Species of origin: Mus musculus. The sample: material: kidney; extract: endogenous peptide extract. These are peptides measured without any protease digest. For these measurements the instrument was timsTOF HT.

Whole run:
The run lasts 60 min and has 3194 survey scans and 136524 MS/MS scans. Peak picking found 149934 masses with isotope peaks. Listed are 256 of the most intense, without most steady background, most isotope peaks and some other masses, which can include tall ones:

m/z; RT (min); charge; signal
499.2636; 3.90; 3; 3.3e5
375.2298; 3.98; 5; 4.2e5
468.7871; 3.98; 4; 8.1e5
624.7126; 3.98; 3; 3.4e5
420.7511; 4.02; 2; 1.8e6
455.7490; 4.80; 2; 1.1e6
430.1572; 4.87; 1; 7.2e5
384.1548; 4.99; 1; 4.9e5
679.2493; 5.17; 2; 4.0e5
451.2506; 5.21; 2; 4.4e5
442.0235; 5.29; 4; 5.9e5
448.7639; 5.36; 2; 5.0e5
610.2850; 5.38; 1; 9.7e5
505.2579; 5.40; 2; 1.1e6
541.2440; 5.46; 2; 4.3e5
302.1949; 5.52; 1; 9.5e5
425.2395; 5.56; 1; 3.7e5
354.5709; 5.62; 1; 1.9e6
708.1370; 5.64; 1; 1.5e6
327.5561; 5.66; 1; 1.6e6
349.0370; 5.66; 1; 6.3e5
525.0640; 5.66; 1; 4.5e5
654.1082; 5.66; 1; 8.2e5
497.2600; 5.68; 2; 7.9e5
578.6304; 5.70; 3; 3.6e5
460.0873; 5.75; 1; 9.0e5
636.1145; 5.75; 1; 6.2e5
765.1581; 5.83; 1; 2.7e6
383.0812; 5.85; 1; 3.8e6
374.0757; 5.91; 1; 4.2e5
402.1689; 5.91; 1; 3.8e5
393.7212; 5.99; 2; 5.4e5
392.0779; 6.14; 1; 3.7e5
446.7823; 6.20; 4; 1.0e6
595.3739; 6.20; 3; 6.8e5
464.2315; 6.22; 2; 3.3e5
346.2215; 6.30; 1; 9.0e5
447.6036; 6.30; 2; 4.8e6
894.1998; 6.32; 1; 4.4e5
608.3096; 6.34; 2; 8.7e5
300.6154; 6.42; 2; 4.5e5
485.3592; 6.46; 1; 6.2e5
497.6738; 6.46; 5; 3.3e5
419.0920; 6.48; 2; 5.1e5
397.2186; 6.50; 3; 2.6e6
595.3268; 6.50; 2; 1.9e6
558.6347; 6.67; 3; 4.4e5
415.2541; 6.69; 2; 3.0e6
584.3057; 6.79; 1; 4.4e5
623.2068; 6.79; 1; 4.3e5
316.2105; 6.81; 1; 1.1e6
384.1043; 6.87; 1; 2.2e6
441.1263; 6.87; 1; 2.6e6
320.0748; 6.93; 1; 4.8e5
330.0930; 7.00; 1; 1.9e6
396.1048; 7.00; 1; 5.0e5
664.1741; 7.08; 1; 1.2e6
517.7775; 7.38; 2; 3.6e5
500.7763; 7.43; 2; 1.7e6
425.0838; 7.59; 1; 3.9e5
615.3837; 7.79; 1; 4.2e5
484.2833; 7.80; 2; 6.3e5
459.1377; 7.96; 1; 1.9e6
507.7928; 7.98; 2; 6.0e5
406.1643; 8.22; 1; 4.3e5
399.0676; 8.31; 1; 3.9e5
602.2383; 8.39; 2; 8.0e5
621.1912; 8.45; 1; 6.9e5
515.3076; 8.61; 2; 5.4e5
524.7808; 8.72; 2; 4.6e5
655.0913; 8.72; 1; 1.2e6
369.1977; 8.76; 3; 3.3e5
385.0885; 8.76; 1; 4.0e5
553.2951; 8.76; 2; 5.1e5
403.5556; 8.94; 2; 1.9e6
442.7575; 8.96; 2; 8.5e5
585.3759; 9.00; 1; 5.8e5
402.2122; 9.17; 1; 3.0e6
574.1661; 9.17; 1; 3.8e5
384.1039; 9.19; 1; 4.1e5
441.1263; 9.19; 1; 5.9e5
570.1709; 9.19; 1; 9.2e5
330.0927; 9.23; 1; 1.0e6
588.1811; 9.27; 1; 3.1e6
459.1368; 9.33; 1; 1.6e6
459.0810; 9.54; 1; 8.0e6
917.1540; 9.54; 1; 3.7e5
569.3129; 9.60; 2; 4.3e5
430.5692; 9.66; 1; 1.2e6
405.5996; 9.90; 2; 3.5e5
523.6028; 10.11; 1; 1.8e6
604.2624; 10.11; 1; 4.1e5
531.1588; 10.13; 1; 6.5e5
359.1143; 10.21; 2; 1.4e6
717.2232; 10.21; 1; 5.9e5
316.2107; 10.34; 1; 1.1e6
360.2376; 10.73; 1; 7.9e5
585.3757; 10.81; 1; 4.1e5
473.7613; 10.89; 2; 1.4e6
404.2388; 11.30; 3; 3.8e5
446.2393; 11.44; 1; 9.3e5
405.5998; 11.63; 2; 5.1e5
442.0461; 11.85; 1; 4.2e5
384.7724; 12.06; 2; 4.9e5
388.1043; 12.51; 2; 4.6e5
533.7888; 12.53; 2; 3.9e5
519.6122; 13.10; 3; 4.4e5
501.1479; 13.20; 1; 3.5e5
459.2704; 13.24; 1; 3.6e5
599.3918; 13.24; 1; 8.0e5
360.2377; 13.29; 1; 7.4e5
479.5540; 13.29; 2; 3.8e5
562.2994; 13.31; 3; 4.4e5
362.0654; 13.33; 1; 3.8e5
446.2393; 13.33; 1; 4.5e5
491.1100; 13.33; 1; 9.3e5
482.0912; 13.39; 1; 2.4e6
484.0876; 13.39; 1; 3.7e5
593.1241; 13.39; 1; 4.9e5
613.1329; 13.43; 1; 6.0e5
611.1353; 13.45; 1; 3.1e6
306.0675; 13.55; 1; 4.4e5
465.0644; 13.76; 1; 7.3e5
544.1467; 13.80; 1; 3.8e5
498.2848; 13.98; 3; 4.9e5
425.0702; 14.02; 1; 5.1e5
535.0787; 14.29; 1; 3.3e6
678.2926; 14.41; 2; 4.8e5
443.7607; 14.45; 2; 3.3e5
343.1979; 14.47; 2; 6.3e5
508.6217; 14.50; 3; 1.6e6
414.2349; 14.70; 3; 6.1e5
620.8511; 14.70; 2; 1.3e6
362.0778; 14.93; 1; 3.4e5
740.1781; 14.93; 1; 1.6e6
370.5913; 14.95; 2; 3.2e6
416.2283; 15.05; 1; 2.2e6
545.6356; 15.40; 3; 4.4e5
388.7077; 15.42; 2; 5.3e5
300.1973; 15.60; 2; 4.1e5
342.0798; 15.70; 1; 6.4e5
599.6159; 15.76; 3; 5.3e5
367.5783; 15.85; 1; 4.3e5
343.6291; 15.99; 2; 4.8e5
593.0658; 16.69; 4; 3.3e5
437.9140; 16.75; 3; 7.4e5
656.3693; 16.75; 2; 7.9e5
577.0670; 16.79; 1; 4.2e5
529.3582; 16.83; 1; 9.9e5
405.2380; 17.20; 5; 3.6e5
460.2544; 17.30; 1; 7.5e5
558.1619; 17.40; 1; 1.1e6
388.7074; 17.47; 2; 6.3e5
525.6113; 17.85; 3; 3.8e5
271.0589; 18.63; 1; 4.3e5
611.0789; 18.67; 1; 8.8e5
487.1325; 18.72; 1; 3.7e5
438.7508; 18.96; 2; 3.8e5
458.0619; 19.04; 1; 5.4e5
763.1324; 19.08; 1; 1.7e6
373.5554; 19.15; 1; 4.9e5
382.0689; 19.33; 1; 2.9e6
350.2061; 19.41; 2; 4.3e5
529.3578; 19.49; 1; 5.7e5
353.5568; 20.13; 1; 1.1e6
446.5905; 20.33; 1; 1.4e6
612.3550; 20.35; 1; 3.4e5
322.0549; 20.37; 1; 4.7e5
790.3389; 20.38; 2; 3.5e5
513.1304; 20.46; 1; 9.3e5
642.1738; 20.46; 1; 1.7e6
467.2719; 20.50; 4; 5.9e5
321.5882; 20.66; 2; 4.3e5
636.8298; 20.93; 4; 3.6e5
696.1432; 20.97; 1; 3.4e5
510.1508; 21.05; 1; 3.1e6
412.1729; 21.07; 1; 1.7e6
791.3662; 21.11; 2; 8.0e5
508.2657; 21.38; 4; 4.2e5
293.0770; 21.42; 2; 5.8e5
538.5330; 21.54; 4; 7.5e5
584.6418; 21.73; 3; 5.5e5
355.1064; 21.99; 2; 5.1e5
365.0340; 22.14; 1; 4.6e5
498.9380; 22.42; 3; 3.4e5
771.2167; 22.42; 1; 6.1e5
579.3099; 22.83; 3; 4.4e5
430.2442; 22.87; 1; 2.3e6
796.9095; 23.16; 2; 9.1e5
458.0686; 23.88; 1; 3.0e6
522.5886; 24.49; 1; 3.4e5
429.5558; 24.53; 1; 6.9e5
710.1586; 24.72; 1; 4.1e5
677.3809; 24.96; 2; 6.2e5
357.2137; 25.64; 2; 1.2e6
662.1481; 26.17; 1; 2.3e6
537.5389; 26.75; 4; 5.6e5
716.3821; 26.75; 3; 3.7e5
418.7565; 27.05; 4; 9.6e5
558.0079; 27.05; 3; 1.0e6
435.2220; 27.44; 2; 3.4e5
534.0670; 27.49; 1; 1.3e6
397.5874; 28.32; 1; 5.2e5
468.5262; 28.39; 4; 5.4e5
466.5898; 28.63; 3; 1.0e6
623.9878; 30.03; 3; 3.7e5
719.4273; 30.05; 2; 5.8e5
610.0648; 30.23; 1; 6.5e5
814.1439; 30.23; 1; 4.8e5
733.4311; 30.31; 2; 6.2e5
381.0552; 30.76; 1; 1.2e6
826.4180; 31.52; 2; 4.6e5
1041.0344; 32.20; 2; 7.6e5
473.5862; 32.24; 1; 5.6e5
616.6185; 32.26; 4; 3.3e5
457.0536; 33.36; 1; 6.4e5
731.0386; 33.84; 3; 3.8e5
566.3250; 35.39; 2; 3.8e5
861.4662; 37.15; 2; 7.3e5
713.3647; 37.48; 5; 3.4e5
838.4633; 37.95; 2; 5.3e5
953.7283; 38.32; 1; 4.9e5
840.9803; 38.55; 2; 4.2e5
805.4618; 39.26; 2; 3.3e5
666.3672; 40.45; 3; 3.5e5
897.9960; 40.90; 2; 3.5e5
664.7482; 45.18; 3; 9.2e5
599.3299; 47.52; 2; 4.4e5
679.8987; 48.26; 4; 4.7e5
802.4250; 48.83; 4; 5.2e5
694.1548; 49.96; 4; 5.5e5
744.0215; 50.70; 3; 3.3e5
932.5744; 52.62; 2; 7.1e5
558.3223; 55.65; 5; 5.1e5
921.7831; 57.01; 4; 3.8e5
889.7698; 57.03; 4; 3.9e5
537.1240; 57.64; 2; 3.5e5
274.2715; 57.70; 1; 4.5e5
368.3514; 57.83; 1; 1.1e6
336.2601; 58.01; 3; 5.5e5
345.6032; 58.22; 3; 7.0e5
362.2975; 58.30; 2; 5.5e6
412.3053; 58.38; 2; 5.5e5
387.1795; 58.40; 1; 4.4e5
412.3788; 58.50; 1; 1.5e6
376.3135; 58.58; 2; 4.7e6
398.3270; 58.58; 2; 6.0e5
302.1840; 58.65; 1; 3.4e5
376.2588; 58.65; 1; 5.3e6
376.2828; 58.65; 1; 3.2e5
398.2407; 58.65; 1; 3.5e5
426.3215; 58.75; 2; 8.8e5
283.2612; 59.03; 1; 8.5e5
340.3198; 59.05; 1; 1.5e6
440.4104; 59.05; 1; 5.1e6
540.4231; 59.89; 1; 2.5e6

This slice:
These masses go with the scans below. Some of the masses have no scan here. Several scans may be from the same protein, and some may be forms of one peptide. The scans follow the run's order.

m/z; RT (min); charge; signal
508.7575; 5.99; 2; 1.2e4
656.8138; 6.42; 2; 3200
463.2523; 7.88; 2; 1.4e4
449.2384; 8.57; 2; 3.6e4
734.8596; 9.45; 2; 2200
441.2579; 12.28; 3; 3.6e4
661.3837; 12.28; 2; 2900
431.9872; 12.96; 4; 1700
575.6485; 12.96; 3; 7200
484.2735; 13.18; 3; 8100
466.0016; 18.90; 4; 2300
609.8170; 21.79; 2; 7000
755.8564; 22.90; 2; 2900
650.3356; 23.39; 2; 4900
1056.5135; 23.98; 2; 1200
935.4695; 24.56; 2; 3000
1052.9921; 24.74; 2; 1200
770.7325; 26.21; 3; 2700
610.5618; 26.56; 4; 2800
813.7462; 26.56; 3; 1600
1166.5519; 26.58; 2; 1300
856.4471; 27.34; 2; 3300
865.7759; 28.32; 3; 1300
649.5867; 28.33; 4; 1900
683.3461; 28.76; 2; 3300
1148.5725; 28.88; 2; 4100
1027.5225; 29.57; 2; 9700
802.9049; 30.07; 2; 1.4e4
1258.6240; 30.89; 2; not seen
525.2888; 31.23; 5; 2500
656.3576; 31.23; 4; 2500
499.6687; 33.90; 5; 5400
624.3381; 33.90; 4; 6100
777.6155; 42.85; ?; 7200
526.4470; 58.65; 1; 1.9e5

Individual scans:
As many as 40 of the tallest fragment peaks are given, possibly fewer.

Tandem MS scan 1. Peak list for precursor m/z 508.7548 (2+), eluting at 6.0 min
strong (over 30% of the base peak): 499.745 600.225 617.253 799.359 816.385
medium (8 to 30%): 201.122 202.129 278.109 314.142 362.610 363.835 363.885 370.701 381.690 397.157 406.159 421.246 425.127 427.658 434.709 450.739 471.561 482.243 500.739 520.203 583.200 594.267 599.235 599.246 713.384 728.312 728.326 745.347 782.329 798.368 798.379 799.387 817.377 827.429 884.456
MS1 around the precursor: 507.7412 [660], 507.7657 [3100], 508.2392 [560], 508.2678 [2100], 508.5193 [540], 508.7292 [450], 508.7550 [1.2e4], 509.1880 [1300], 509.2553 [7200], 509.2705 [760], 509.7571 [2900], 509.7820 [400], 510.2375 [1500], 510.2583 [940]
Candidate: SLAKPSENGN
Confidence: near certain
Other possibilities: nothing close
Fragment assignments:
| m/z | ion |
|---|---|
| 201.122 | b2 |
| 499.745 | p-18(2+) |
| 520.203 | y5 |
| 599.246 | y6-18 |
| 600.225 | y6-17 |
| 617.253 | y6 |
| 713.384 | b7 |
| 728.326 | y7-17 |
| 745.347 | y7 |
| 798.379 | y8-18 |
| 799.359 | y8-17 |
| 799.387 | y8-18 13C |
| 816.385 | y8 |
| 827.429 | b8 |
| 884.456 | b9 |

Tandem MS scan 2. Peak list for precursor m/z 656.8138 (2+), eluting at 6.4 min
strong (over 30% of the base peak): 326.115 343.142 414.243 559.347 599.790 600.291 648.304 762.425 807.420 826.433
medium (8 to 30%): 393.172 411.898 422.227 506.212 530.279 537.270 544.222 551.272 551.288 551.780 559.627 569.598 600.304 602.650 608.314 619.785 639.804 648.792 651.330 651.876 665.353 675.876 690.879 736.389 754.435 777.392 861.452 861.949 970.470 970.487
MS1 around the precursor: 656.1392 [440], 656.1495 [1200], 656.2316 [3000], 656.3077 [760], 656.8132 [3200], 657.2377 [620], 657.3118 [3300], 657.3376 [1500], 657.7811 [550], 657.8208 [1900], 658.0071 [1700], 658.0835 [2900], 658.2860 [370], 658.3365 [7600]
Candidate: NPMYAAKDSTSK
Confidence: near certain
Other possibilities: nothing close
Fragment assignments:
| m/z | ion |
|---|---|
| 326.115 | b3-17 |
| 343.142 | b3 |
| 422.227 | y4 |
| 506.212 | b4 |
| 551.272 | y10(2+) |
| 599.790 | y11(2+) |
| 600.291 | y11(2+) 13C |
| 648.304 | p-17(2+) |
| 665.353 | y6 |
| 736.389 | y7 |
| 807.420 | y8 |
| 970.487 | y9 |

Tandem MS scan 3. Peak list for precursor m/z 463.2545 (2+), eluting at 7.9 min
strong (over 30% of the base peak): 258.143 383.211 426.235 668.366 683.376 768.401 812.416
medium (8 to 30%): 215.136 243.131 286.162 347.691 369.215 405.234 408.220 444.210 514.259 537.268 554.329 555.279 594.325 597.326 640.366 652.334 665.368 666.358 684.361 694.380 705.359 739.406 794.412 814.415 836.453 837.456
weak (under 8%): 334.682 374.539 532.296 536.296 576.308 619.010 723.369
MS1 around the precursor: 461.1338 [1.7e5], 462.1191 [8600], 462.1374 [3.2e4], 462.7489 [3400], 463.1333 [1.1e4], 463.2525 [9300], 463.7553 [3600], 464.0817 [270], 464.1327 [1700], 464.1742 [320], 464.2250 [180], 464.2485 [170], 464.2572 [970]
Candidate: LEEKPAPAA
Confidence: near certain
Other possibilities: nothing close
Fragment assignments:
| m/z | ion |
|---|---|
| 215.136 | a2 |
| 243.131 | b2 |
| 258.143 | y3 |
| 334.682 | b6(2+) |
| 383.211 | b7(2+) |
| 426.235 | y5 |
| 554.329 | y6 |
| 597.326 | b5 |
| 640.366 | a6 |
| 665.368 | y7-18 |
| 668.366 | b6 |
| 683.376 | y7 |
| 794.412 | y8-18 |
| 812.416 | y8 |
| 836.453 | b8 |

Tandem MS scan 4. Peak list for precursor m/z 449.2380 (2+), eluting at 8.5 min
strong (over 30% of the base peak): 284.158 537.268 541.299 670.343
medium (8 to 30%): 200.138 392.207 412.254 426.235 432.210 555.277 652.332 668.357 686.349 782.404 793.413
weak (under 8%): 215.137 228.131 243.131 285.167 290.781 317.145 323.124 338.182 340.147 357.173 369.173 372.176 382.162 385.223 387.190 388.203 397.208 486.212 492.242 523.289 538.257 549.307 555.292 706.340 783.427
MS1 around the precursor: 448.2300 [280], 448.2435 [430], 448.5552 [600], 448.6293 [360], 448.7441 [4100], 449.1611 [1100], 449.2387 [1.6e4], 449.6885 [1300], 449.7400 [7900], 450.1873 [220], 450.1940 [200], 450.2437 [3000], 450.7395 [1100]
Candidate: NLEEKPAP
Confidence: near certain
Other possibilities: nothing close
Fragment assignments:
| m/z | ion |
|---|---|
| 200.138 | a2 |
| 215.137 | LE-28 internal |
| 228.131 | b2 |
| 243.131 | LE internal |
| 284.158 | y3 |
| 340.147 | b3-17 |
| 357.173 | b3 |
| 372.176 | LEE internal |
| 412.254 | y4 |
| 426.235 | EKPA internal |
| 486.212 | b4 |
| 523.289 | y5-18 |
| 541.299 | y5 |
| 652.332 | y6-18 |
| 670.343 | y6 |
| 782.404 | b7 |
| 783.427 | y7 |

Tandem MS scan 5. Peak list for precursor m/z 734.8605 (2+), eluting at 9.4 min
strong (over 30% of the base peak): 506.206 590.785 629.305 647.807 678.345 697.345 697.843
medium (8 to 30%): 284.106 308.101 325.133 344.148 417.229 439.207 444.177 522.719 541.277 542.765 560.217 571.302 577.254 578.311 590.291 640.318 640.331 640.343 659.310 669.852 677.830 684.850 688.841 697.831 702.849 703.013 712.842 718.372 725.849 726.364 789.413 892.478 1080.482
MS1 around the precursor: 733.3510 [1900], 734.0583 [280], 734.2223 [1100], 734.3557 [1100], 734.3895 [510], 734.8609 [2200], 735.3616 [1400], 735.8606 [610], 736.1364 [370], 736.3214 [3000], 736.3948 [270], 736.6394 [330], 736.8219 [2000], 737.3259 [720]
Relative to scan 2, this peptide measures about 156.09 Da heavier. Shared peaks include scan 2's b4. Shifted by that mass, divided by the ion's charge: scan 2's y4 to 578.311 (y6 here), y7 to 892.478 (y9 here), y10(2+) to 629.305 (y12(2+) here), y11(2+) to 677.830 (y13(2+) here).
Candidate: NPMYAAKDSTSKVG
Confidence: near certain
Other possibilities: nothing close
Fragment assignments:
| m/z | ion |
|---|---|
| 325.133 | b3-18 |
| 506.206 | b4 |
| 560.217 | b5-17 |
| 577.254 | b5 |
| 578.311 | y6 |
| 629.305 | y12(2+) |
| 647.807 | b12(2+) |
| 677.830 | y13(2+) |
| 688.841 | b13-17(2+) |
| 697.345 | b13(2+) |
| 697.843 | b13(2+) 13C |
| 725.849 | p-18(2+) |
| 892.478 | y9 |

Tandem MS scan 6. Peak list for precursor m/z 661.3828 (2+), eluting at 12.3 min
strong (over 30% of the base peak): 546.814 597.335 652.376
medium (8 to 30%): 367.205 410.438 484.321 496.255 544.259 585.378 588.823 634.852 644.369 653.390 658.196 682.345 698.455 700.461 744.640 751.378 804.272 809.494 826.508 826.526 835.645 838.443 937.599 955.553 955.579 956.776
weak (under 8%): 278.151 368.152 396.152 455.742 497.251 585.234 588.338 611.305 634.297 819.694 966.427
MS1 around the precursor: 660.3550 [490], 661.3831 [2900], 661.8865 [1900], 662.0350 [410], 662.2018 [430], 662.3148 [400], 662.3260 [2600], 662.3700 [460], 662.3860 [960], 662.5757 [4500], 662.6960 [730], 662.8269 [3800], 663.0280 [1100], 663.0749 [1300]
Candidate: KTHEQLTPLVR
Confidence: near certain
Other possibilities: nothing close
Fragment assignments:
| m/z | ion |
|---|---|
| 367.205 | b3 |
| 484.321 | y4 |
| 496.255 | b4 |
| 546.814 | y9(2+) |
| 585.378 | y5 |
| 588.338 | y10-18(2+) |
| 588.823 | y10-17(2+) |
| 597.335 | y10(2+) |
| 652.376 | p-18(2+) |
| 698.455 | y6 |
| 809.494 | y7-17 |
| 826.508 | y7 |
| 838.443 | b7 |
| 955.553 | y8 |

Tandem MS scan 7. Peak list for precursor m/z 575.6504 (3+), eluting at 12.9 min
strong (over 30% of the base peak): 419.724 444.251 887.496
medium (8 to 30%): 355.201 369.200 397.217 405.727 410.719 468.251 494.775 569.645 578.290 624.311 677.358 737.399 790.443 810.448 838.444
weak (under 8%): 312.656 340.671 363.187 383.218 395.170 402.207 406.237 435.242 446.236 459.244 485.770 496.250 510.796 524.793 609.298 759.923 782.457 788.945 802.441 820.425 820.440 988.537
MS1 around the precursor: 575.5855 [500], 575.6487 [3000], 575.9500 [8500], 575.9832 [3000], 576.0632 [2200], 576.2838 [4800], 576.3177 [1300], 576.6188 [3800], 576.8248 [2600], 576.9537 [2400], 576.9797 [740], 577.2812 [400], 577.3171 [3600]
Compared with scan 6, this peptide measures about 403.18 Da heavier. The peaks in common include scan 6's b4 and b7. Shifted by that mass: scan 6's y4 to 887.496 (y9 here), y5 to 988.537 (y10 here).
Candidate: KTHEQLTPLVRSAGTS
Confidence: near certain
Other possibilities: nothing close
Fragment assignments:
| m/z | ion |
|---|---|
| 312.656 | b5(2+) |
| 369.200 | b6(2+) |
| 395.170 | HEQ internal |
| 410.719 | b7-18(2+) |
| 419.724 | b7(2+) |
| 435.242 | y9-18(2+) |
| 444.251 | y9(2+) |
| 459.244 | b8-18(2+) |
| 468.251 | b8(2+) |
| 485.770 | y10-18(2+) |
| 494.775 | y10(2+) |
| 496.250 | b4 |
| 524.793 | b9(2+) |
| 569.645 | p-18(3+) |
| 578.290 | y6 |
| 624.311 | b5 |
| 677.358 | y7 |
| 737.399 | b6 |
| 759.923 | b14(2+) |
| 790.443 | y8 |
| 810.448 | b15(2+) |
| 820.425 | b7-18 |
| 838.444 | b7 |
| 887.496 | y9 |
| 988.537 | y10 |

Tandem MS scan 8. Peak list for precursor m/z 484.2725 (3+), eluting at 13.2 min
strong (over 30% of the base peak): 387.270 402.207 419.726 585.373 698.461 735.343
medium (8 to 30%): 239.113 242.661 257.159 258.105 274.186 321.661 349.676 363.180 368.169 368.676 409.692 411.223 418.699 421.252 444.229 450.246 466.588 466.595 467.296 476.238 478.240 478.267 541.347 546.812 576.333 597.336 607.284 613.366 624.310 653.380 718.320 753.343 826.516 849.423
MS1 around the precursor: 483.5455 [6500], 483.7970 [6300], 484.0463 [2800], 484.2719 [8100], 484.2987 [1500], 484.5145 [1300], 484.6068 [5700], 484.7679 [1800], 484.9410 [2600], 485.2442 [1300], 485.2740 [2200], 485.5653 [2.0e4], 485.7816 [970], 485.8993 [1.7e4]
Compared with scan 6, the neutral mass is about 129.04 Da heavier. The peaks in common include scan 6's y5, y6, y7, y9(2+) and y10(2+).
Candidate: EKTHEQLTPLVR
Confidence: near certain
Other possibilities: nothing close
Fragment assignments:
| m/z | ion |
|---|---|
| 239.113 | TH internal |
| 242.661 | y4(2+) |
| 257.159 | y2-17 |
| 274.186 | y2 |
| 368.169 | b6-18(2+) |
| 387.270 | y3 |
| 467.296 | y4-17 |
| 478.240 | b4-18 |
| 478.267 | p-18(3+) |
| 546.812 | y9(2+) |
| 585.373 | y5 |
| 597.336 | y10(2+) |
| 607.284 | b5-18 |
| 698.461 | y6 |
| 735.343 | b6-18 |
| 753.343 | b6 |
| 826.516 | y7 |
| 849.423 | b7-17 |

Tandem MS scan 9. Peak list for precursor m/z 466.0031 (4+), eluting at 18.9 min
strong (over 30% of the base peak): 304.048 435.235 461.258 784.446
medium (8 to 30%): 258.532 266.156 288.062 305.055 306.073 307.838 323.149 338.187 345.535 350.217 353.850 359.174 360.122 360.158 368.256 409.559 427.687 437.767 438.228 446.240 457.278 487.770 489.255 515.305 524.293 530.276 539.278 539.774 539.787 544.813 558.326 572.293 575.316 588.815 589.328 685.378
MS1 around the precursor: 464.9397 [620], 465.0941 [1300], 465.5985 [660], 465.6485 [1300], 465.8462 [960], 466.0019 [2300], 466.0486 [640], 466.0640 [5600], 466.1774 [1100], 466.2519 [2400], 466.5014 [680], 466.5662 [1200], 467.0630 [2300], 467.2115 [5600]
Candidate: TTHKPFDIHVLHPYR
Confidence: near certain
Other possibilities: nothing close
Fragment assignments:
| m/z | ion |
|---|---|
| 307.838 | y7(3+) |
| 338.187 | y2 |
| 345.535 | y8(3+) |
| 350.217 | IHV internal |
| 360.158 | PFD internal |
| 435.235 | y3 |
| 461.258 | y7(2+) |
| 530.276 | b9-18(2+) |
| 539.278 | b9(2+) |
| 572.293 | y4 |
| 575.316 | y9(2+) |
| 588.815 | b10(2+) |
| 685.378 | y5 |
| 784.446 | y6 |

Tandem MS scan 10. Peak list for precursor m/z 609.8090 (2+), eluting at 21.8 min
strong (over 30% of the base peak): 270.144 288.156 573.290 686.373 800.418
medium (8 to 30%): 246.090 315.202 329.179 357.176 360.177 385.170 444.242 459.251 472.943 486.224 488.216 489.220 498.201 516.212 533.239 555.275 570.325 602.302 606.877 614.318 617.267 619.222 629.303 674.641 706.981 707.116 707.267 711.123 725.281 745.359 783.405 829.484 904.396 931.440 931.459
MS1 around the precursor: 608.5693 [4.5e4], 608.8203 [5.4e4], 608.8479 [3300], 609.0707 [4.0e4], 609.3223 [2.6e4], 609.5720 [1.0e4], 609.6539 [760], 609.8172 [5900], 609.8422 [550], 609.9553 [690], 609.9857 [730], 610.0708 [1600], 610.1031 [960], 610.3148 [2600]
Candidate: SSLMNLEEKPA
Confidence: near certain
Other possibilities: nothing close
Fragment assignments:
| m/z | ion |
|---|---|
| 246.090 | MN internal |
| 270.144 | b3-18 |
| 288.156 | b3 |
| 315.202 | y3 |
| 357.176 | NLE internal |
| 444.242 | y4 |
| 486.224 | NLEE internal |
| 488.216 | MNLE internal |
| 516.212 | b5-17 |
| 533.239 | b5 |
| 555.275 | y5-18 |
| 573.290 | y5 |
| 629.303 | b6-17 |
| 686.373 | y6 |
| 800.418 | y7 |
| 904.396 | b8 |
| 931.459 | y8 |

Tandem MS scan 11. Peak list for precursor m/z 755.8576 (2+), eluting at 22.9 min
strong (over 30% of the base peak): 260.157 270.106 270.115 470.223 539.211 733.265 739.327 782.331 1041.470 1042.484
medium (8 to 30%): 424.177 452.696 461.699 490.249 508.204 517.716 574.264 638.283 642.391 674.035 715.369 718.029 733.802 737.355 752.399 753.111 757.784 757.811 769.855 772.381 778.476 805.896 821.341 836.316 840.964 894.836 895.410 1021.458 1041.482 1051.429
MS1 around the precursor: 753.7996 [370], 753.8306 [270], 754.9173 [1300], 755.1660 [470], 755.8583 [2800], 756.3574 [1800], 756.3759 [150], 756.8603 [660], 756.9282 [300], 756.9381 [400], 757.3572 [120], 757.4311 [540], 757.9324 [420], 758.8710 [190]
Candidate: SLPGDPGDGPQTELQ
Confidence: very likely
Other possibilities: nothing close
Fragment assignments:
| m/z | ion |
|---|---|
| 260.157 | y2 |
| 270.106 | PGD internal |
| 470.223 | b5 |
| 490.249 | y4 |
| 539.211 | PGDPGD internal |
| 739.327 | b8 |
| 772.381 | y7 |
| 1021.458 | b11 |
| 1041.482 | y10 |

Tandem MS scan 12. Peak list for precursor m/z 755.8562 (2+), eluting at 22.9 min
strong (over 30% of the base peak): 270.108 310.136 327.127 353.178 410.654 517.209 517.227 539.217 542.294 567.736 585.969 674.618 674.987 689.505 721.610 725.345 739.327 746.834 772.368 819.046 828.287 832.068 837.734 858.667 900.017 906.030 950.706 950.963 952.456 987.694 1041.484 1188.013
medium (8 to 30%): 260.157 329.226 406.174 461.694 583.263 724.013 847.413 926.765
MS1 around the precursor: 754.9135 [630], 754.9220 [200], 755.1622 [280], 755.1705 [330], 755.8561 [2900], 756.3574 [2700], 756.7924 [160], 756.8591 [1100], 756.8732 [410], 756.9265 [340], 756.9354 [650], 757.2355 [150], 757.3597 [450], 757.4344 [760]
The same precursor as scan 11 and at about the same time. Recurring here: that scan's b8, y2 and y10.
Candidate: SLPGDPGDGPQTELQ
Confidence: toss-up
Other possibilities: nothing close
Fragment assignments:
| m/z | ion |
|---|---|
| 260.157 | y2 |
| 739.327 | b8 |
| 1041.484 | y10 |

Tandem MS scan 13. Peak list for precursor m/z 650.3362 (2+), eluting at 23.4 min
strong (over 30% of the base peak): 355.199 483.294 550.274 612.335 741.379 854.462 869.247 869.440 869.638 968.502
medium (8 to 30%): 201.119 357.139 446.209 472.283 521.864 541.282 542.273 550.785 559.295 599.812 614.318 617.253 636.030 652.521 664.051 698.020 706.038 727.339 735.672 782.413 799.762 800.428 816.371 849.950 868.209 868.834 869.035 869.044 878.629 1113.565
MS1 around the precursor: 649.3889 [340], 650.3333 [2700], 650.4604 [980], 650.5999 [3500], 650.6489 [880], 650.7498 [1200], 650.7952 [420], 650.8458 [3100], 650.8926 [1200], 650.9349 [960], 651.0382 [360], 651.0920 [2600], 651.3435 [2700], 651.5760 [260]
Candidate: SLMNLEEKPAPA
Confidence: near certain
Other possibilities: nothing close
Fragment assignments:
| m/z | ion |
|---|---|
| 201.119 | b2 |
| 355.199 | y4 |
| 446.209 | b4 |
| 483.294 | y5 |
| 541.282 | b5-18 |
| 542.273 | b5-17 |
| 550.274 | y10(2+) |
| 559.295 | b5 |
| 612.335 | y6 |
| 741.379 | y7 |
| 854.462 | y8 |
| 968.502 | y9 |
| 1113.565 | b10 |

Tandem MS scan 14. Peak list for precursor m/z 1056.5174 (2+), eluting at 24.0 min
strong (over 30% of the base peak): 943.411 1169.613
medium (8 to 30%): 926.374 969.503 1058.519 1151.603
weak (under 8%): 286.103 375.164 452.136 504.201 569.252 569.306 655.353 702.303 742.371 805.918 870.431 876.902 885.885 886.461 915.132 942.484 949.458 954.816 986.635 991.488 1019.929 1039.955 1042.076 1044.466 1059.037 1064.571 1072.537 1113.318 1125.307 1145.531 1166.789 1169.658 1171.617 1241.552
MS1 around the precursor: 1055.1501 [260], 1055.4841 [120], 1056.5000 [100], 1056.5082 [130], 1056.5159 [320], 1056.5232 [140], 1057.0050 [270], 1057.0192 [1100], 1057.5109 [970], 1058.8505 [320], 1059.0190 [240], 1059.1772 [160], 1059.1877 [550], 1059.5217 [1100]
Candidate: VQGPSVSSQVTVPENVENQN
Confidence: very likely
Other possibilities: nothing close
Fragment assignments:
| m/z | ion |
|---|---|
| 375.164 | y3 |
| 504.201 | y4 |
| 569.252 | PENVE internal |
| 742.371 | b8 |
| 870.431 | b9 |
| 926.374 | y8-17 |
| 943.411 | y8 |
| 969.503 | b10 |
| 1151.603 | b12-18 |
| 1169.613 | b12 |

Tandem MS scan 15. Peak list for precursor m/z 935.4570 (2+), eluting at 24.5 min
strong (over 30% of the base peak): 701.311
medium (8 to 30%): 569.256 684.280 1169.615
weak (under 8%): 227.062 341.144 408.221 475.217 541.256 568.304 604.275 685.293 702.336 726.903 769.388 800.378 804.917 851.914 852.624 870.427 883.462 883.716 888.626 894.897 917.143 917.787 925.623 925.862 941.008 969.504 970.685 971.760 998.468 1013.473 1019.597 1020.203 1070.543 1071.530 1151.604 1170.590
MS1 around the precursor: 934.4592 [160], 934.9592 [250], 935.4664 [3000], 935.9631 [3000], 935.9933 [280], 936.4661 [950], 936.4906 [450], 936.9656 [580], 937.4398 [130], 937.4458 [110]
Against scan 14, the neutral mass is about 242.12 Da lighter. Shared peaks include that scan's b9, b10 and b12.
Candidate: VQGPSVSSQVTVPENVEN
Confidence: very likely
Other possibilities: nothing close
Fragment assignments:
| m/z | ion |
|---|---|
| 341.144 | PEN internal |
| 475.217 | y4 |
| 568.304 | b6 |
| 569.256 | PENVE internal |
| 684.280 | y6-17 |
| 701.311 | y6 |
| 800.378 | y7 |
| 870.427 | b9 |
| 969.504 | b10 |
| 1070.543 | b11 |
| 1151.604 | b12-18 |
| 1169.615 | b12 |

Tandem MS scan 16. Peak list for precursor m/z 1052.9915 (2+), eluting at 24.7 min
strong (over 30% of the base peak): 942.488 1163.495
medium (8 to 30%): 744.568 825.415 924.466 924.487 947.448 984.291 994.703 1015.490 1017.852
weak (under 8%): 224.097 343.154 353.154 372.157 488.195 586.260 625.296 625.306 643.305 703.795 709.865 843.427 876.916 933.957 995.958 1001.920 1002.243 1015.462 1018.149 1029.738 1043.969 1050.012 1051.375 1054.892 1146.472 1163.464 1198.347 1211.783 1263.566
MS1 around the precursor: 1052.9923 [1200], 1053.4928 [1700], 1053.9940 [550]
Candidate: GPSVSSQVTVPENVENQNYG
Confidence: toss-up
Other possibilities: nothing close
Fragment assignments:
| m/z | ion |
|---|---|
| 625.296 | b7-18 |
| 643.305 | b7 |
| 825.415 | b9-18 |
| 843.427 | b9 |
| 924.487 | b10-18 |
| 942.488 | b10 |
| 1043.969 | p-18(2+) |
| 1146.472 | y10-17 |
| 1163.495 | y10 |

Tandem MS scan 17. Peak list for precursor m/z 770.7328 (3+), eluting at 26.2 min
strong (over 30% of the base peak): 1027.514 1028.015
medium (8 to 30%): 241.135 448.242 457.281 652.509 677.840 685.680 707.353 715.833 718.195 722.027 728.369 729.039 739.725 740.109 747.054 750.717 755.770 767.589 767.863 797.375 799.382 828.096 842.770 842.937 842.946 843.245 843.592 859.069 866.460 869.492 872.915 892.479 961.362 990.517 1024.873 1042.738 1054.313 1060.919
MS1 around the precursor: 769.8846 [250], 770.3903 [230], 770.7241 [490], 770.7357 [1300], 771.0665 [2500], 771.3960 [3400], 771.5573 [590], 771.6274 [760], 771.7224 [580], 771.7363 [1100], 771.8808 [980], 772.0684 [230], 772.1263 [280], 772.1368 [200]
Candidate: KQPVIFENPMYAAKDSTSKVG
Confidence: very likely
Other possibilities: nothing close
Fragment assignments:
| m/z | ion |
|---|---|
| 677.840 | y13(2+) |
| 799.382 | y15(2+) |
| 872.915 | y16(2+) |
| 892.479 | y9 |
| 1027.514 | y19(2+) |
| 1028.015 | y19(2+) 13C |

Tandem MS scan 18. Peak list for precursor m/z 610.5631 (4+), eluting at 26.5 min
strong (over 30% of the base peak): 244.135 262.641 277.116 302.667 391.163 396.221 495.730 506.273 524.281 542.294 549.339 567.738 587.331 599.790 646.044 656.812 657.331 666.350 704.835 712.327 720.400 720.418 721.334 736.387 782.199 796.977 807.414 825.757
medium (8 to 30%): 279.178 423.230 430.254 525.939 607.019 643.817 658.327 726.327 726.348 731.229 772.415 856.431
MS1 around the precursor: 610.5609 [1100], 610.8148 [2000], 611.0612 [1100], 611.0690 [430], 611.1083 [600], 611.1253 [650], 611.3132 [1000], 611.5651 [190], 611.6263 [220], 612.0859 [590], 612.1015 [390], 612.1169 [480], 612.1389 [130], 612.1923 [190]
Relative to scan 2, the neutral mass is about 1126.61 Da heavier. Recurring here: that scan's y7, y8 and y11(2+).
Candidate: EVGKQPVIFENPMYAAKDSTSK
Confidence: very likely
Other possibilities: nothing close
Fragment assignments:
| m/z | ion |
|---|---|
| 262.641 | b5-18(2+) |
| 391.163 | FEN internal |
| 396.221 | b4-18 |
| 524.281 | b5-18 |
| 542.294 | b5 |
| 599.790 | y11(2+) |
| 656.812 | y12(2+) |
| 712.327 | y13-18(2+) |
| 720.400 | b7-18 |
| 721.334 | y13(2+) |
| 736.387 | y7 |
| 807.414 | y8 |

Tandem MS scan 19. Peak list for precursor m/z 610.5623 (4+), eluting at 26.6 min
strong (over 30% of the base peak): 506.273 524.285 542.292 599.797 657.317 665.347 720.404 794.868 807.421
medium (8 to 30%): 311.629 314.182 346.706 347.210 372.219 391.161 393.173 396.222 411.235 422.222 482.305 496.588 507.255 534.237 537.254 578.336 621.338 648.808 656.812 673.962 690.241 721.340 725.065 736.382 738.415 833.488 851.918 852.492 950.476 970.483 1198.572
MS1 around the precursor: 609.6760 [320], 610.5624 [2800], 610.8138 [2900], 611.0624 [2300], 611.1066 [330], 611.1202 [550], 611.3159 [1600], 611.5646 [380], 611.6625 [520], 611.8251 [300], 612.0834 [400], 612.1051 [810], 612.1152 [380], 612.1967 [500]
Same precursor as scan 18 and at about the same time. The peaks in common include that scan's b5, y7, y8, y11(2+), y12(2+) and y13(2+).
Candidate: EVGKQPVIFENPMYAAKDSTSK
Confidence: near certain
Other possibilities: nothing close
Fragment assignments:
| m/z | ion |
|---|---|
| 314.182 | GKQ internal |
| 391.161 | FEN internal |
| 396.222 | b4-18 |
| 411.235 | GKQP internal |
| 422.222 | y4 |
| 524.285 | b5-18 |
| 534.237 | PMYAA internal |
| 537.254 | y5 |
| 542.292 | b5 |
| 599.797 | y11(2+) |
| 621.338 | b11(2+) |
| 656.812 | y12(2+) |
| 657.317 | y12(2+) 13C |
| 665.347 | y6 |
| 720.404 | b7-18 |
| 721.340 | y13(2+) |
| 736.382 | y7 |
| 738.415 | b7 |
| 794.868 | y14(2+) |
| 807.421 | y8 |
| 833.488 | b8-18 |
| 970.483 | y9 |
| 1198.572 | y11 |

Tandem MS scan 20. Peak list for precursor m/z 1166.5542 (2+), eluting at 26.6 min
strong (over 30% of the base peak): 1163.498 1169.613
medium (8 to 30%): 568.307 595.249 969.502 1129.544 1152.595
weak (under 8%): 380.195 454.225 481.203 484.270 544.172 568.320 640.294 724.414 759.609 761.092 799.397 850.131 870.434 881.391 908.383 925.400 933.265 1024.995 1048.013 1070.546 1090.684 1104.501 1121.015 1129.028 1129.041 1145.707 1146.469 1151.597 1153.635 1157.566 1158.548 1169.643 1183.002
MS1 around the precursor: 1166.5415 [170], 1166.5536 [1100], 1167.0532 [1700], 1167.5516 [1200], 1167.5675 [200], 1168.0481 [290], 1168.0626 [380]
Against scan 14, the neutral mass is about 220.07 Da heavier. Recurring here: that scan's b9, b10 and b12. Moved by the same mass: scan 14's y3 to 595.249 (y5 here), y8 to 1163.498 (y10 here).
Candidate: VQGPSVSSQVTVPENVENQNYG
Confidence: very likely
Other possibilities: nothing close
Fragment assignments:
| m/z | ion |
|---|---|
| 481.203 | y4 |
| 568.307 | b6 |
| 595.249 | y5 |
| 870.434 | b9 |
| 969.502 | b10 |
| 1070.546 | b11 |
| 1146.469 | y10-17 |
| 1151.597 | b12-18 |
| 1152.595 | b12-17 |
| 1157.566 | p-18(2+) |
| 1163.498 | y10 |
| 1169.613 | b12 |

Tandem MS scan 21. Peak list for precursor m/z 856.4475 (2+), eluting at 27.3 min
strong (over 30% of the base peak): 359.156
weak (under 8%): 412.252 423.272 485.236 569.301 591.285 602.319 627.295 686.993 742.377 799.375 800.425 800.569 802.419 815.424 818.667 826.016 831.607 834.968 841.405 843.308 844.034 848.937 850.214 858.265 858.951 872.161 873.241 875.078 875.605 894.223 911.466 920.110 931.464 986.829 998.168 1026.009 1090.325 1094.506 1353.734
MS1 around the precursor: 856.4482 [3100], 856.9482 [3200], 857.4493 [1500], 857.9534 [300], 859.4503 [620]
Candidate: LAVQGPSVSSQVTVPEN
Confidence: toss-up
Other possibilities: nothing close
Fragment assignments:
| m/z | ion |
|---|---|
| 359.156 | y3 |
| 412.252 | b4 |
| 1353.734 | b14 |

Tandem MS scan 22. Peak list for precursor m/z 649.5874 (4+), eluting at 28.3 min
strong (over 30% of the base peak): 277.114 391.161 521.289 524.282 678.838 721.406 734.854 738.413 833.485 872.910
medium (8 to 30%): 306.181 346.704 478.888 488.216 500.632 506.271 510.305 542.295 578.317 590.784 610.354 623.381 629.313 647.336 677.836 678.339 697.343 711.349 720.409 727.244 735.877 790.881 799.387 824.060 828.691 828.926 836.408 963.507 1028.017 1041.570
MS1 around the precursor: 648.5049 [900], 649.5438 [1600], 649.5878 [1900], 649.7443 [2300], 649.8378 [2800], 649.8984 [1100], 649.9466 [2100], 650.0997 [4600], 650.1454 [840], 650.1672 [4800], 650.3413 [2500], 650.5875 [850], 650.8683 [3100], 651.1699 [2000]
Relative to scan 18, this peptide measures about 156.10 Da heavier. Recurring here: that scan's b5. Moved by the same mass, divided by the ion's charge: scan 18's y8 to 963.507 (y10 here), y11(2+) to 677.836 (y13(2+) here), y12(2+) to 734.854 (y14(2+) here), y13(2+) to 799.387 (y15(2+) here).
Candidate: EVGKQPVIFENPMYAAKDSTSKVG
Confidence: very likely
Other possibilities: nothing close
Fragment assignments:
| m/z | ion |
|---|---|
| 391.161 | FEN internal |
| 488.216 | FENP internal |
| 524.282 | b5-18 |
| 542.295 | b5 |
| 578.317 | y6 |
| 629.313 | y12(2+) |
| 677.836 | y13(2+) |
| 678.339 | y13(2+) 13C |
| 720.409 | b7-18 |
| 734.854 | y14(2+) |
| 738.413 | b7 |
| 790.881 | y15-17(2+) |
| 799.387 | y15(2+) |
| 833.485 | b8-18 |
| 872.910 | y16(2+) |
| 963.507 | y10 |

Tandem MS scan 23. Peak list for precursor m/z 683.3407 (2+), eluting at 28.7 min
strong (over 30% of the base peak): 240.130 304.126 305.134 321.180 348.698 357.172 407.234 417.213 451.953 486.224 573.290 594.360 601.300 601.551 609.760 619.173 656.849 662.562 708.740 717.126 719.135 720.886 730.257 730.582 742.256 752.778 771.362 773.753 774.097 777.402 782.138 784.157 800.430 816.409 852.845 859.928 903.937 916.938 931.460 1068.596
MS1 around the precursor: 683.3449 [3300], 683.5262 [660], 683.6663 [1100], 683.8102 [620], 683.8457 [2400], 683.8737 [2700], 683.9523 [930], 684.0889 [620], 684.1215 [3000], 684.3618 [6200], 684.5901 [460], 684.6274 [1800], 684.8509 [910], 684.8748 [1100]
Against scan 10, this peptide measures about 147.06 Da heavier. Recurring here: scan 10's y5, y7 and y8.
Candidate: FSSLMNLEEKPA
Confidence: very likely
Other possibilities: nothing close
Fragment assignments:
| m/z | ion |
|---|---|
| 304.126 | b3-18 |
| 417.213 | b4-18 |
| 573.290 | y5 |
| 601.300 | y11-17(2+) |
| 800.430 | y7 |
| 931.460 | y8 |

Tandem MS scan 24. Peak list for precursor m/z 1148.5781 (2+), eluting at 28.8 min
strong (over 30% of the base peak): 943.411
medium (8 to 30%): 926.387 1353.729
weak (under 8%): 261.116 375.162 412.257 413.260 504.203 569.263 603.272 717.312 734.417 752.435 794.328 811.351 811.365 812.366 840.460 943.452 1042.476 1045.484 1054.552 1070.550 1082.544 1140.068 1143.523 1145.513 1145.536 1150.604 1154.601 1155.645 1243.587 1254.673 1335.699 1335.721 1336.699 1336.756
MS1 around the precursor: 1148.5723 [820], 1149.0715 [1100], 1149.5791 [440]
Compared with scan 14, the neutral mass is about 184.12 Da heavier. Shared peaks include that scan's y3, y4 and y8. Shifted by that mass: that scan's b9 to 1054.552 (b11 here), b12 to 1353.729 (b14 here).
Candidate: LAVQGPSVSSQVTVPENVENQN
Confidence: near certain
Other possibilities: nothing close
Fragment assignments:
| m/z | ion |
|---|---|
| 261.116 | y2 |
| 375.162 | y3 |
| 412.257 | b4 |
| 504.203 | y4 |
| 603.272 | y5 |
| 717.312 | y6 |
| 734.417 | b8-18 |
| 752.435 | b8 |
| 926.387 | y8-17 |
| 943.411 | y8 |
| 1042.476 | y9 |
| 1054.552 | b11 |
| 1140.068 | p-17(2+) |
| 1143.523 | y10 |
| 1254.673 | b13 |
| 1335.721 | b14-18 |
| 1336.699 | b14-17 |
| 1353.729 | b14 |

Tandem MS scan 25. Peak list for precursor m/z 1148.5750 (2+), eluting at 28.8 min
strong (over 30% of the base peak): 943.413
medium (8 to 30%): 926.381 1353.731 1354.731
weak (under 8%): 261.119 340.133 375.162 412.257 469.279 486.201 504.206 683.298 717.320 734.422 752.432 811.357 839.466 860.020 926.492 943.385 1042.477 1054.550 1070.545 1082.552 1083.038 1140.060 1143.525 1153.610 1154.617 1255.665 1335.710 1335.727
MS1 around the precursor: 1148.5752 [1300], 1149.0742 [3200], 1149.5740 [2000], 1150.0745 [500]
Same precursor as scan 24 and at about the same time. The peaks in common include that scan's b14, y2, y3, y4, y6, y8, y9 and y10.
Candidate: LAVQGPSVSSQVTVPENVENQN
Confidence: near certain
Other possibilities: nothing close
Fragment assignments:
| m/z | ion |
|---|---|
| 261.119 | y2 |
| 375.162 | y3 |
| 412.257 | b4 |
| 469.279 | b5 |
| 486.201 | y4-18 |
| 504.206 | y4 |
| 683.298 | PENVEN internal |
| 717.320 | y6 |
| 734.422 | b8-18 |
| 752.432 | b8 |
| 839.466 | b9 |
| 926.381 | y8-17 |
| 926.492 | b10 |
| 943.413 | y8 |
| 1042.477 | y9 |
| 1054.550 | b11 |
| 1140.060 | p-17(2+) |
| 1143.525 | y10 |
| 1153.610 | b12 |
| 1335.727 | b14-18 |
| 1353.731 | b14 |
| 1354.731 | b14 13C |

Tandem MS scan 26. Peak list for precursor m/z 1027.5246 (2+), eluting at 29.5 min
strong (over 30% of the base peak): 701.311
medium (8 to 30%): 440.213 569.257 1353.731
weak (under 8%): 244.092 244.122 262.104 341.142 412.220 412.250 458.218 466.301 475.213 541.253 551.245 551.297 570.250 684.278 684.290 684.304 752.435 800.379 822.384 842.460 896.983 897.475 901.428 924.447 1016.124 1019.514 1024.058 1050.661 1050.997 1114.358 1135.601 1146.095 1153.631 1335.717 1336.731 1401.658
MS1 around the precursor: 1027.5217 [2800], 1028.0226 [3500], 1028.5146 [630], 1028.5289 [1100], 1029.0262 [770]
Against scan 15, this peptide measures about 184.14 Da heavier. Shared peaks include that scan's y4, y6 and y7. Shifted by that mass: that scan's b6 to 752.435 (b8 here), b10 to 1153.631 (b12 here), b12 to 1353.731 (b14 here).
Candidate: LAVQGPSVSSQVTVPENVEN
Confidence: very likely
Other possibilities: nothing close
Fragment assignments:
| m/z | ion |
|---|---|
| 244.092 | y2-18 |
| 262.104 | y2 |
| 412.250 | b4 |
| 440.213 | VPEN internal |
| 475.213 | y4 |
| 569.257 | PENVE internal |
| 684.278 | y6-17 |
| 701.311 | y6 |
| 752.435 | b8 |
| 800.379 | y7 |
| 901.428 | y8 |
| 1135.601 | b12-18 |
| 1153.631 | b12 |
| 1335.717 | b14-18 |
| 1336.731 | b14-17 |
| 1353.731 | b14 |
| 1401.658 | y13 |

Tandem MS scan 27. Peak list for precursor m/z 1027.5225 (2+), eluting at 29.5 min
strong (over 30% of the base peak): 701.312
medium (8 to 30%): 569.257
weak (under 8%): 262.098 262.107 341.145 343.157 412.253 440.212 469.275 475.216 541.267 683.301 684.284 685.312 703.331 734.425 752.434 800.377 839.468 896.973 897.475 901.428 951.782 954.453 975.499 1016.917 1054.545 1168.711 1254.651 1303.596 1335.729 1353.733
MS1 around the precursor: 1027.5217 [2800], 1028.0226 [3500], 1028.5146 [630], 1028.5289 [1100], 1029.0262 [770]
The same precursor as scan 26 and at about the same time. Shared peaks include that scan's b4, b8, b14, y2, y4, y6, y7 and y8.
Candidate: LAVQGPSVSSQVTVPENVEN
Confidence: near certain
Other possibilities: nothing close
Fragment assignments:
| m/z | ion |
|---|---|
| 262.107 | y2 |
| 341.145 | PEN internal |
| 343.157 | y3-18 |
| 412.253 | b4 |
| 440.212 | VPEN internal |
| 469.275 | b5 |
| 475.216 | y4 |
| 569.257 | PENVE internal |
| 683.301 | y6-18 |
| 684.284 | y6-17 |
| 701.312 | y6 |
| 734.425 | b8-18 |
| 752.434 | b8 |
| 800.377 | y7 |
| 839.468 | b9 |
| 901.428 | y8 |
| 1054.545 | b11 |
| 1254.651 | b13 |
| 1335.729 | b14-18 |
| 1353.733 | b14 |

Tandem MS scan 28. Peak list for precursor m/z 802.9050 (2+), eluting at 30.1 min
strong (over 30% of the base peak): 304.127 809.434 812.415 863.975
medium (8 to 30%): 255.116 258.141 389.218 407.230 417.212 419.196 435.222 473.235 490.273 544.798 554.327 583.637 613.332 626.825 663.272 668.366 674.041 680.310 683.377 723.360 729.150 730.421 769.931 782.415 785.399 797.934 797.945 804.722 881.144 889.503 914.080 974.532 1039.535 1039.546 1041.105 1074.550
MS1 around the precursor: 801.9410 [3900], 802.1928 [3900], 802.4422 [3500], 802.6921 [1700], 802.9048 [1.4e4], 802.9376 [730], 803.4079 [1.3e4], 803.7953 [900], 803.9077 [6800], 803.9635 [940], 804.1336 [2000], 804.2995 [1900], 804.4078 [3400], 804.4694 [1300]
Compared with scan 3, the neutral mass is about 679.30 Da heavier. Shared peaks include scan 3's y3, y6, y7 and y8.
Candidate: FSSLMNLEEKPAPAA
Confidence: near certain
Other possibilities: nothing close
Fragment assignments:
| m/z | ion |
|---|---|
| 258.141 | y3 |
| 304.127 | b3-18 |
| 407.230 | a4 |
| 417.212 | b4-18 |
| 419.196 | SSLM internal |
| 435.222 | b4 |
| 554.327 | y6 |
| 663.272 | b6-17 |
| 680.310 | b6 |
| 683.377 | y7 |
| 812.415 | y8 |
| 1039.546 | y10 |

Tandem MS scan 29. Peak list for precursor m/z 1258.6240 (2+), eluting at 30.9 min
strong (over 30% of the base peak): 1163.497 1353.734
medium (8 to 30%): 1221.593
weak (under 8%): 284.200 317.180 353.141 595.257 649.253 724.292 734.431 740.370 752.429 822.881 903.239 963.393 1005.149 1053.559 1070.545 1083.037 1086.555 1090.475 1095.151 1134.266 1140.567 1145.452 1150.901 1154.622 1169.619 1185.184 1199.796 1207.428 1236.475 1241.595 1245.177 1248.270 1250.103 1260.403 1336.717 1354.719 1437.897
Relative to scan 20, this peptide measures about 184.14 Da heavier. Recurring here: scan 20's y5 and y10. Moved by the same mass: that scan's b6 to 752.429 (b8 here), b12 to 1353.734 (b14 here).
Candidate: LAVQGPSVSSQVTVPENVENQNYG
Confidence: very likely
Other possibilities: nothing close
Fragment assignments:
| m/z | ion |
|---|---|
| 284.200 | b3 |
| 353.141 | y3 |
| 595.257 | y5 |
| 724.292 | y6 |
| 734.431 | b8-18 |
| 752.429 | b8 |
| 1163.497 | y10 |
| 1250.103 | p-17(2+) |
| 1336.717 | b14-17 |
| 1353.734 | b14 |

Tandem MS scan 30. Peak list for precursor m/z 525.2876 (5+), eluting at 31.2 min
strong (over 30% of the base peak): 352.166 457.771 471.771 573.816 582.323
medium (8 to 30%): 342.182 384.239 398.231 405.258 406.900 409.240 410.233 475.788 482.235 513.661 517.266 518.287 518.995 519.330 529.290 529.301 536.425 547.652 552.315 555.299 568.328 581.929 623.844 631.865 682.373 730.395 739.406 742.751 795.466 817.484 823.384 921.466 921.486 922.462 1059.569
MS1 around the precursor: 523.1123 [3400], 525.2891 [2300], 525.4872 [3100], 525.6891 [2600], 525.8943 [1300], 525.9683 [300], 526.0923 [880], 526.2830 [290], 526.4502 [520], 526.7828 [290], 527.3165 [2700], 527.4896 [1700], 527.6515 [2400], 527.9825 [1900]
Candidate: KVSVDMPRHIVVDPKHRYLFW
Confidence: very likely
Other possibilities: nothing close
Fragment assignments:
| m/z | ion |
|---|---|
| 352.166 | y2 |
| 517.266 | b9-17(2+) |
| 529.301 | b5 |
| 573.816 | y8(2+) |
| 582.323 | b10(2+) |
| 631.865 | b11(2+) |
| 730.395 | y11(2+) |
| 795.466 | PKHRYL internal |
| 921.466 | y6 |
| 922.462 | y6 13C |

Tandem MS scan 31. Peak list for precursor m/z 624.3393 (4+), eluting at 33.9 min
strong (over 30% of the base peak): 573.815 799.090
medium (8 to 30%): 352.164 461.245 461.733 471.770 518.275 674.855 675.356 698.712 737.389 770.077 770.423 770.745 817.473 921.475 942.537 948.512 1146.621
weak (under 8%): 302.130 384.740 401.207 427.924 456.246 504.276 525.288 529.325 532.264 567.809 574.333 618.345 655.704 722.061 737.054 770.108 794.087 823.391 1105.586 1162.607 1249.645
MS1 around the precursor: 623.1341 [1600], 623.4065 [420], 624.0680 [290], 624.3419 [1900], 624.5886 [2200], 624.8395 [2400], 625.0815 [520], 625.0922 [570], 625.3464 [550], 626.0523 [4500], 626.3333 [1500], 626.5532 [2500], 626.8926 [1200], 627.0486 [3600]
Compared with scan 30, the neutral mass is about 128.07 Da lighter. Shared peaks include scan 30's y2, y6 and y8(2+). Shifted by that mass, divided by the ion's charge: scan 30's b10(2+) to 518.275 (b9(2+) here).
Candidate: VSVDMPRHIVVDPKHRYLFW
Confidence: near certain
Other possibilities: nothing close
Fragment assignments:
| m/z | ion |
|---|---|
| 352.164 | y2 |
| 401.207 | b4 |
| 461.245 | y6(2+) |
| 461.733 | b8(2+) |
| 518.275 | b9(2+) |
| 525.288 | y7(2+) |
| 567.809 | b10(2+) |
| 573.815 | y8(2+) |
| 674.855 | b12(2+) |
| 675.356 | b12(2+) 13C |
| 698.712 | y16(3+) |
| 737.054 | y17(3+) |
| 737.389 | y17(3+) 13C |
| 770.077 | y18(3+) |
| 799.090 | y19(3+) |
| 921.475 | y6 |
| 1146.621 | y8 |

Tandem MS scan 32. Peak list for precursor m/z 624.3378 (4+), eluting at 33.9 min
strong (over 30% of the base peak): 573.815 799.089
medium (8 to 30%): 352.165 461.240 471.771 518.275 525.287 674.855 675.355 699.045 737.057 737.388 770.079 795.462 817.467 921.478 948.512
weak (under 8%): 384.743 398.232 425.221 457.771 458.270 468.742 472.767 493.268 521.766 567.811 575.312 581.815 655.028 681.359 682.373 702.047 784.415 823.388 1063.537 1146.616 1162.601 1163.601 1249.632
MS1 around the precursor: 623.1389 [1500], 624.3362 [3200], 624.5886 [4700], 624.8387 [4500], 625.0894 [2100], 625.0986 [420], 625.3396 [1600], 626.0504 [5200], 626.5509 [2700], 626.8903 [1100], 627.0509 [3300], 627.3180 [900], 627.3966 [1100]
Same precursor as scan 31 and at about the same time. Recurring here: that scan's y6, y6(2+), y7(2+), y8, y8(2+), y17(3+), y18(3+) and y19(3+).
Candidate: VSVDMPRHIVVDPKHRYLFW
Confidence: near certain
Other possibilities: nothing close
Fragment assignments:
| m/z | ion |
|---|---|
| 352.165 | y2 |
| 461.240 | y6(2+) |
| 518.275 | b9(2+) |
| 525.287 | y7(2+) |
| 567.811 | b10(2+) |
| 573.815 | y8(2+) |
| 655.028 | y15(3+) |
| 674.855 | b12(2+) |
| 675.355 | b12(2+) 13C |
| 737.057 | y17(3+) |
| 737.388 | y17(3+) 13C |
| 770.079 | y18(3+) |
| 784.415 | y5 |
| 795.462 | PKHRYL internal |
| 799.089 | y19(3+) |
| 921.478 | y6 |
| 1146.616 | y8 |

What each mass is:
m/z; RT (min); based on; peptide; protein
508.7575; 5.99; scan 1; SLAKPSENGN; Lrp2
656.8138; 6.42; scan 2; NPMYAAKDSTSK; Lrp2
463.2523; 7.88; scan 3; LEEKPAPAA; Apoa2
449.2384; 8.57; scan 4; NLEEKPAP; Apoa2
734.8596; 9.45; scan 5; NPMYAAKDSTSKVG; Lrp2
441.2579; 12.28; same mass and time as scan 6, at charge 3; KTHEQLTPLVR; Apoa2
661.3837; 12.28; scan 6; KTHEQLTPLVR; Apoa2
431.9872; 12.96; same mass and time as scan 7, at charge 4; KTHEQLTPLVRSAGTS; Apoa2
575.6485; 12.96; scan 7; KTHEQLTPLVRSAGTS; Apoa2
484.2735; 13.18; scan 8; EKTHEQLTPLVR; Apoa2
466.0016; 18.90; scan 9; TTHKPFDIHVLHPYR; Lrp2
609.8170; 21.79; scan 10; SSLMNLEEKPA; Apoa2
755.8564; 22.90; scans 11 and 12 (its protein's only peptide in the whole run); SLPGDPGDGPQTELQ; Atxn7l3b (rests on one peptide)
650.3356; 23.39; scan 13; SLMNLEEKPAPA; Apoa2
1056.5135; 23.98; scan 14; VQGPSVSSQVTVPENVENQN; Lrp2
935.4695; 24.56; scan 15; VQGPSVSSQVTVPENVEN; Lrp2
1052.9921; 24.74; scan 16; GPSVSSQVTVPENVENQNYG (uncertain); Lrp2, if the peptide is right
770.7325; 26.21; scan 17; KQPVIFENPMYAAKDSTSKVG; Lrp2
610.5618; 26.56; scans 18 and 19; EVGKQPVIFENPMYAAKDSTSK; Lrp2
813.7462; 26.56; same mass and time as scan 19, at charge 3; EVGKQPVIFENPMYAAKDSTSK; Lrp2
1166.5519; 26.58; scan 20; VQGPSVSSQVTVPENVENQNYG; Lrp2
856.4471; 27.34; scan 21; LAVQGPSVSSQVTVPEN (uncertain); Lrp2, if the peptide is right
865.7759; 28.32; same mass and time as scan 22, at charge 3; EVGKQPVIFENPMYAAKDSTSKVG; Lrp2
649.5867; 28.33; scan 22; EVGKQPVIFENPMYAAKDSTSKVG; Lrp2
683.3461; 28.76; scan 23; FSSLMNLEEKPA; Apoa2
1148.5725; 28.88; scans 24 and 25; LAVQGPSVSSQVTVPENVENQN; Lrp2
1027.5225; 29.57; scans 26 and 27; LAVQGPSVSSQVTVPENVEN; Lrp2
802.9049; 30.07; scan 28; FSSLMNLEEKPAPAA; Apoa2
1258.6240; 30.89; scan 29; LAVQGPSVSSQVTVPENVENQNYG; Lrp2
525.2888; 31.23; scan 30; KVSVDMPRHIVVDPKHRYLFW; Lrp2
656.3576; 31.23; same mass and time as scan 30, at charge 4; KVSVDMPRHIVVDPKHRYLFW; Lrp2
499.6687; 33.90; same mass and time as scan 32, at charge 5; VSVDMPRHIVVDPKHRYLFW; Lrp2
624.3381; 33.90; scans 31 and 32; VSVDMPRHIVVDPKHRYLFW; Lrp2
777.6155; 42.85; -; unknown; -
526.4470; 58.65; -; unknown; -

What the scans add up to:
- Scans 1, 2, 5, 9, 14, 15, 17, 18, 19, 20, 22, 24, 25, 26, 27, 29, 30, 31 and 32: 15 peptides of Low-density lipoprotein receptor-related protein 2 (Lrp2, A2ARV4). These scans cover residues 2187-2207, 3449-3463, 4467-4476 and 4514-4561 of its 4660 residues. Scans 16 and 21 may belong here too.
- Scans 3, 4, 6, 7, 8, 10, 13, 23 and 28: 9 peptides of Apolipoprotein A-II (Apoa2, P09813). These scans cover residues 66-82 and 87-101 of its 102 residues.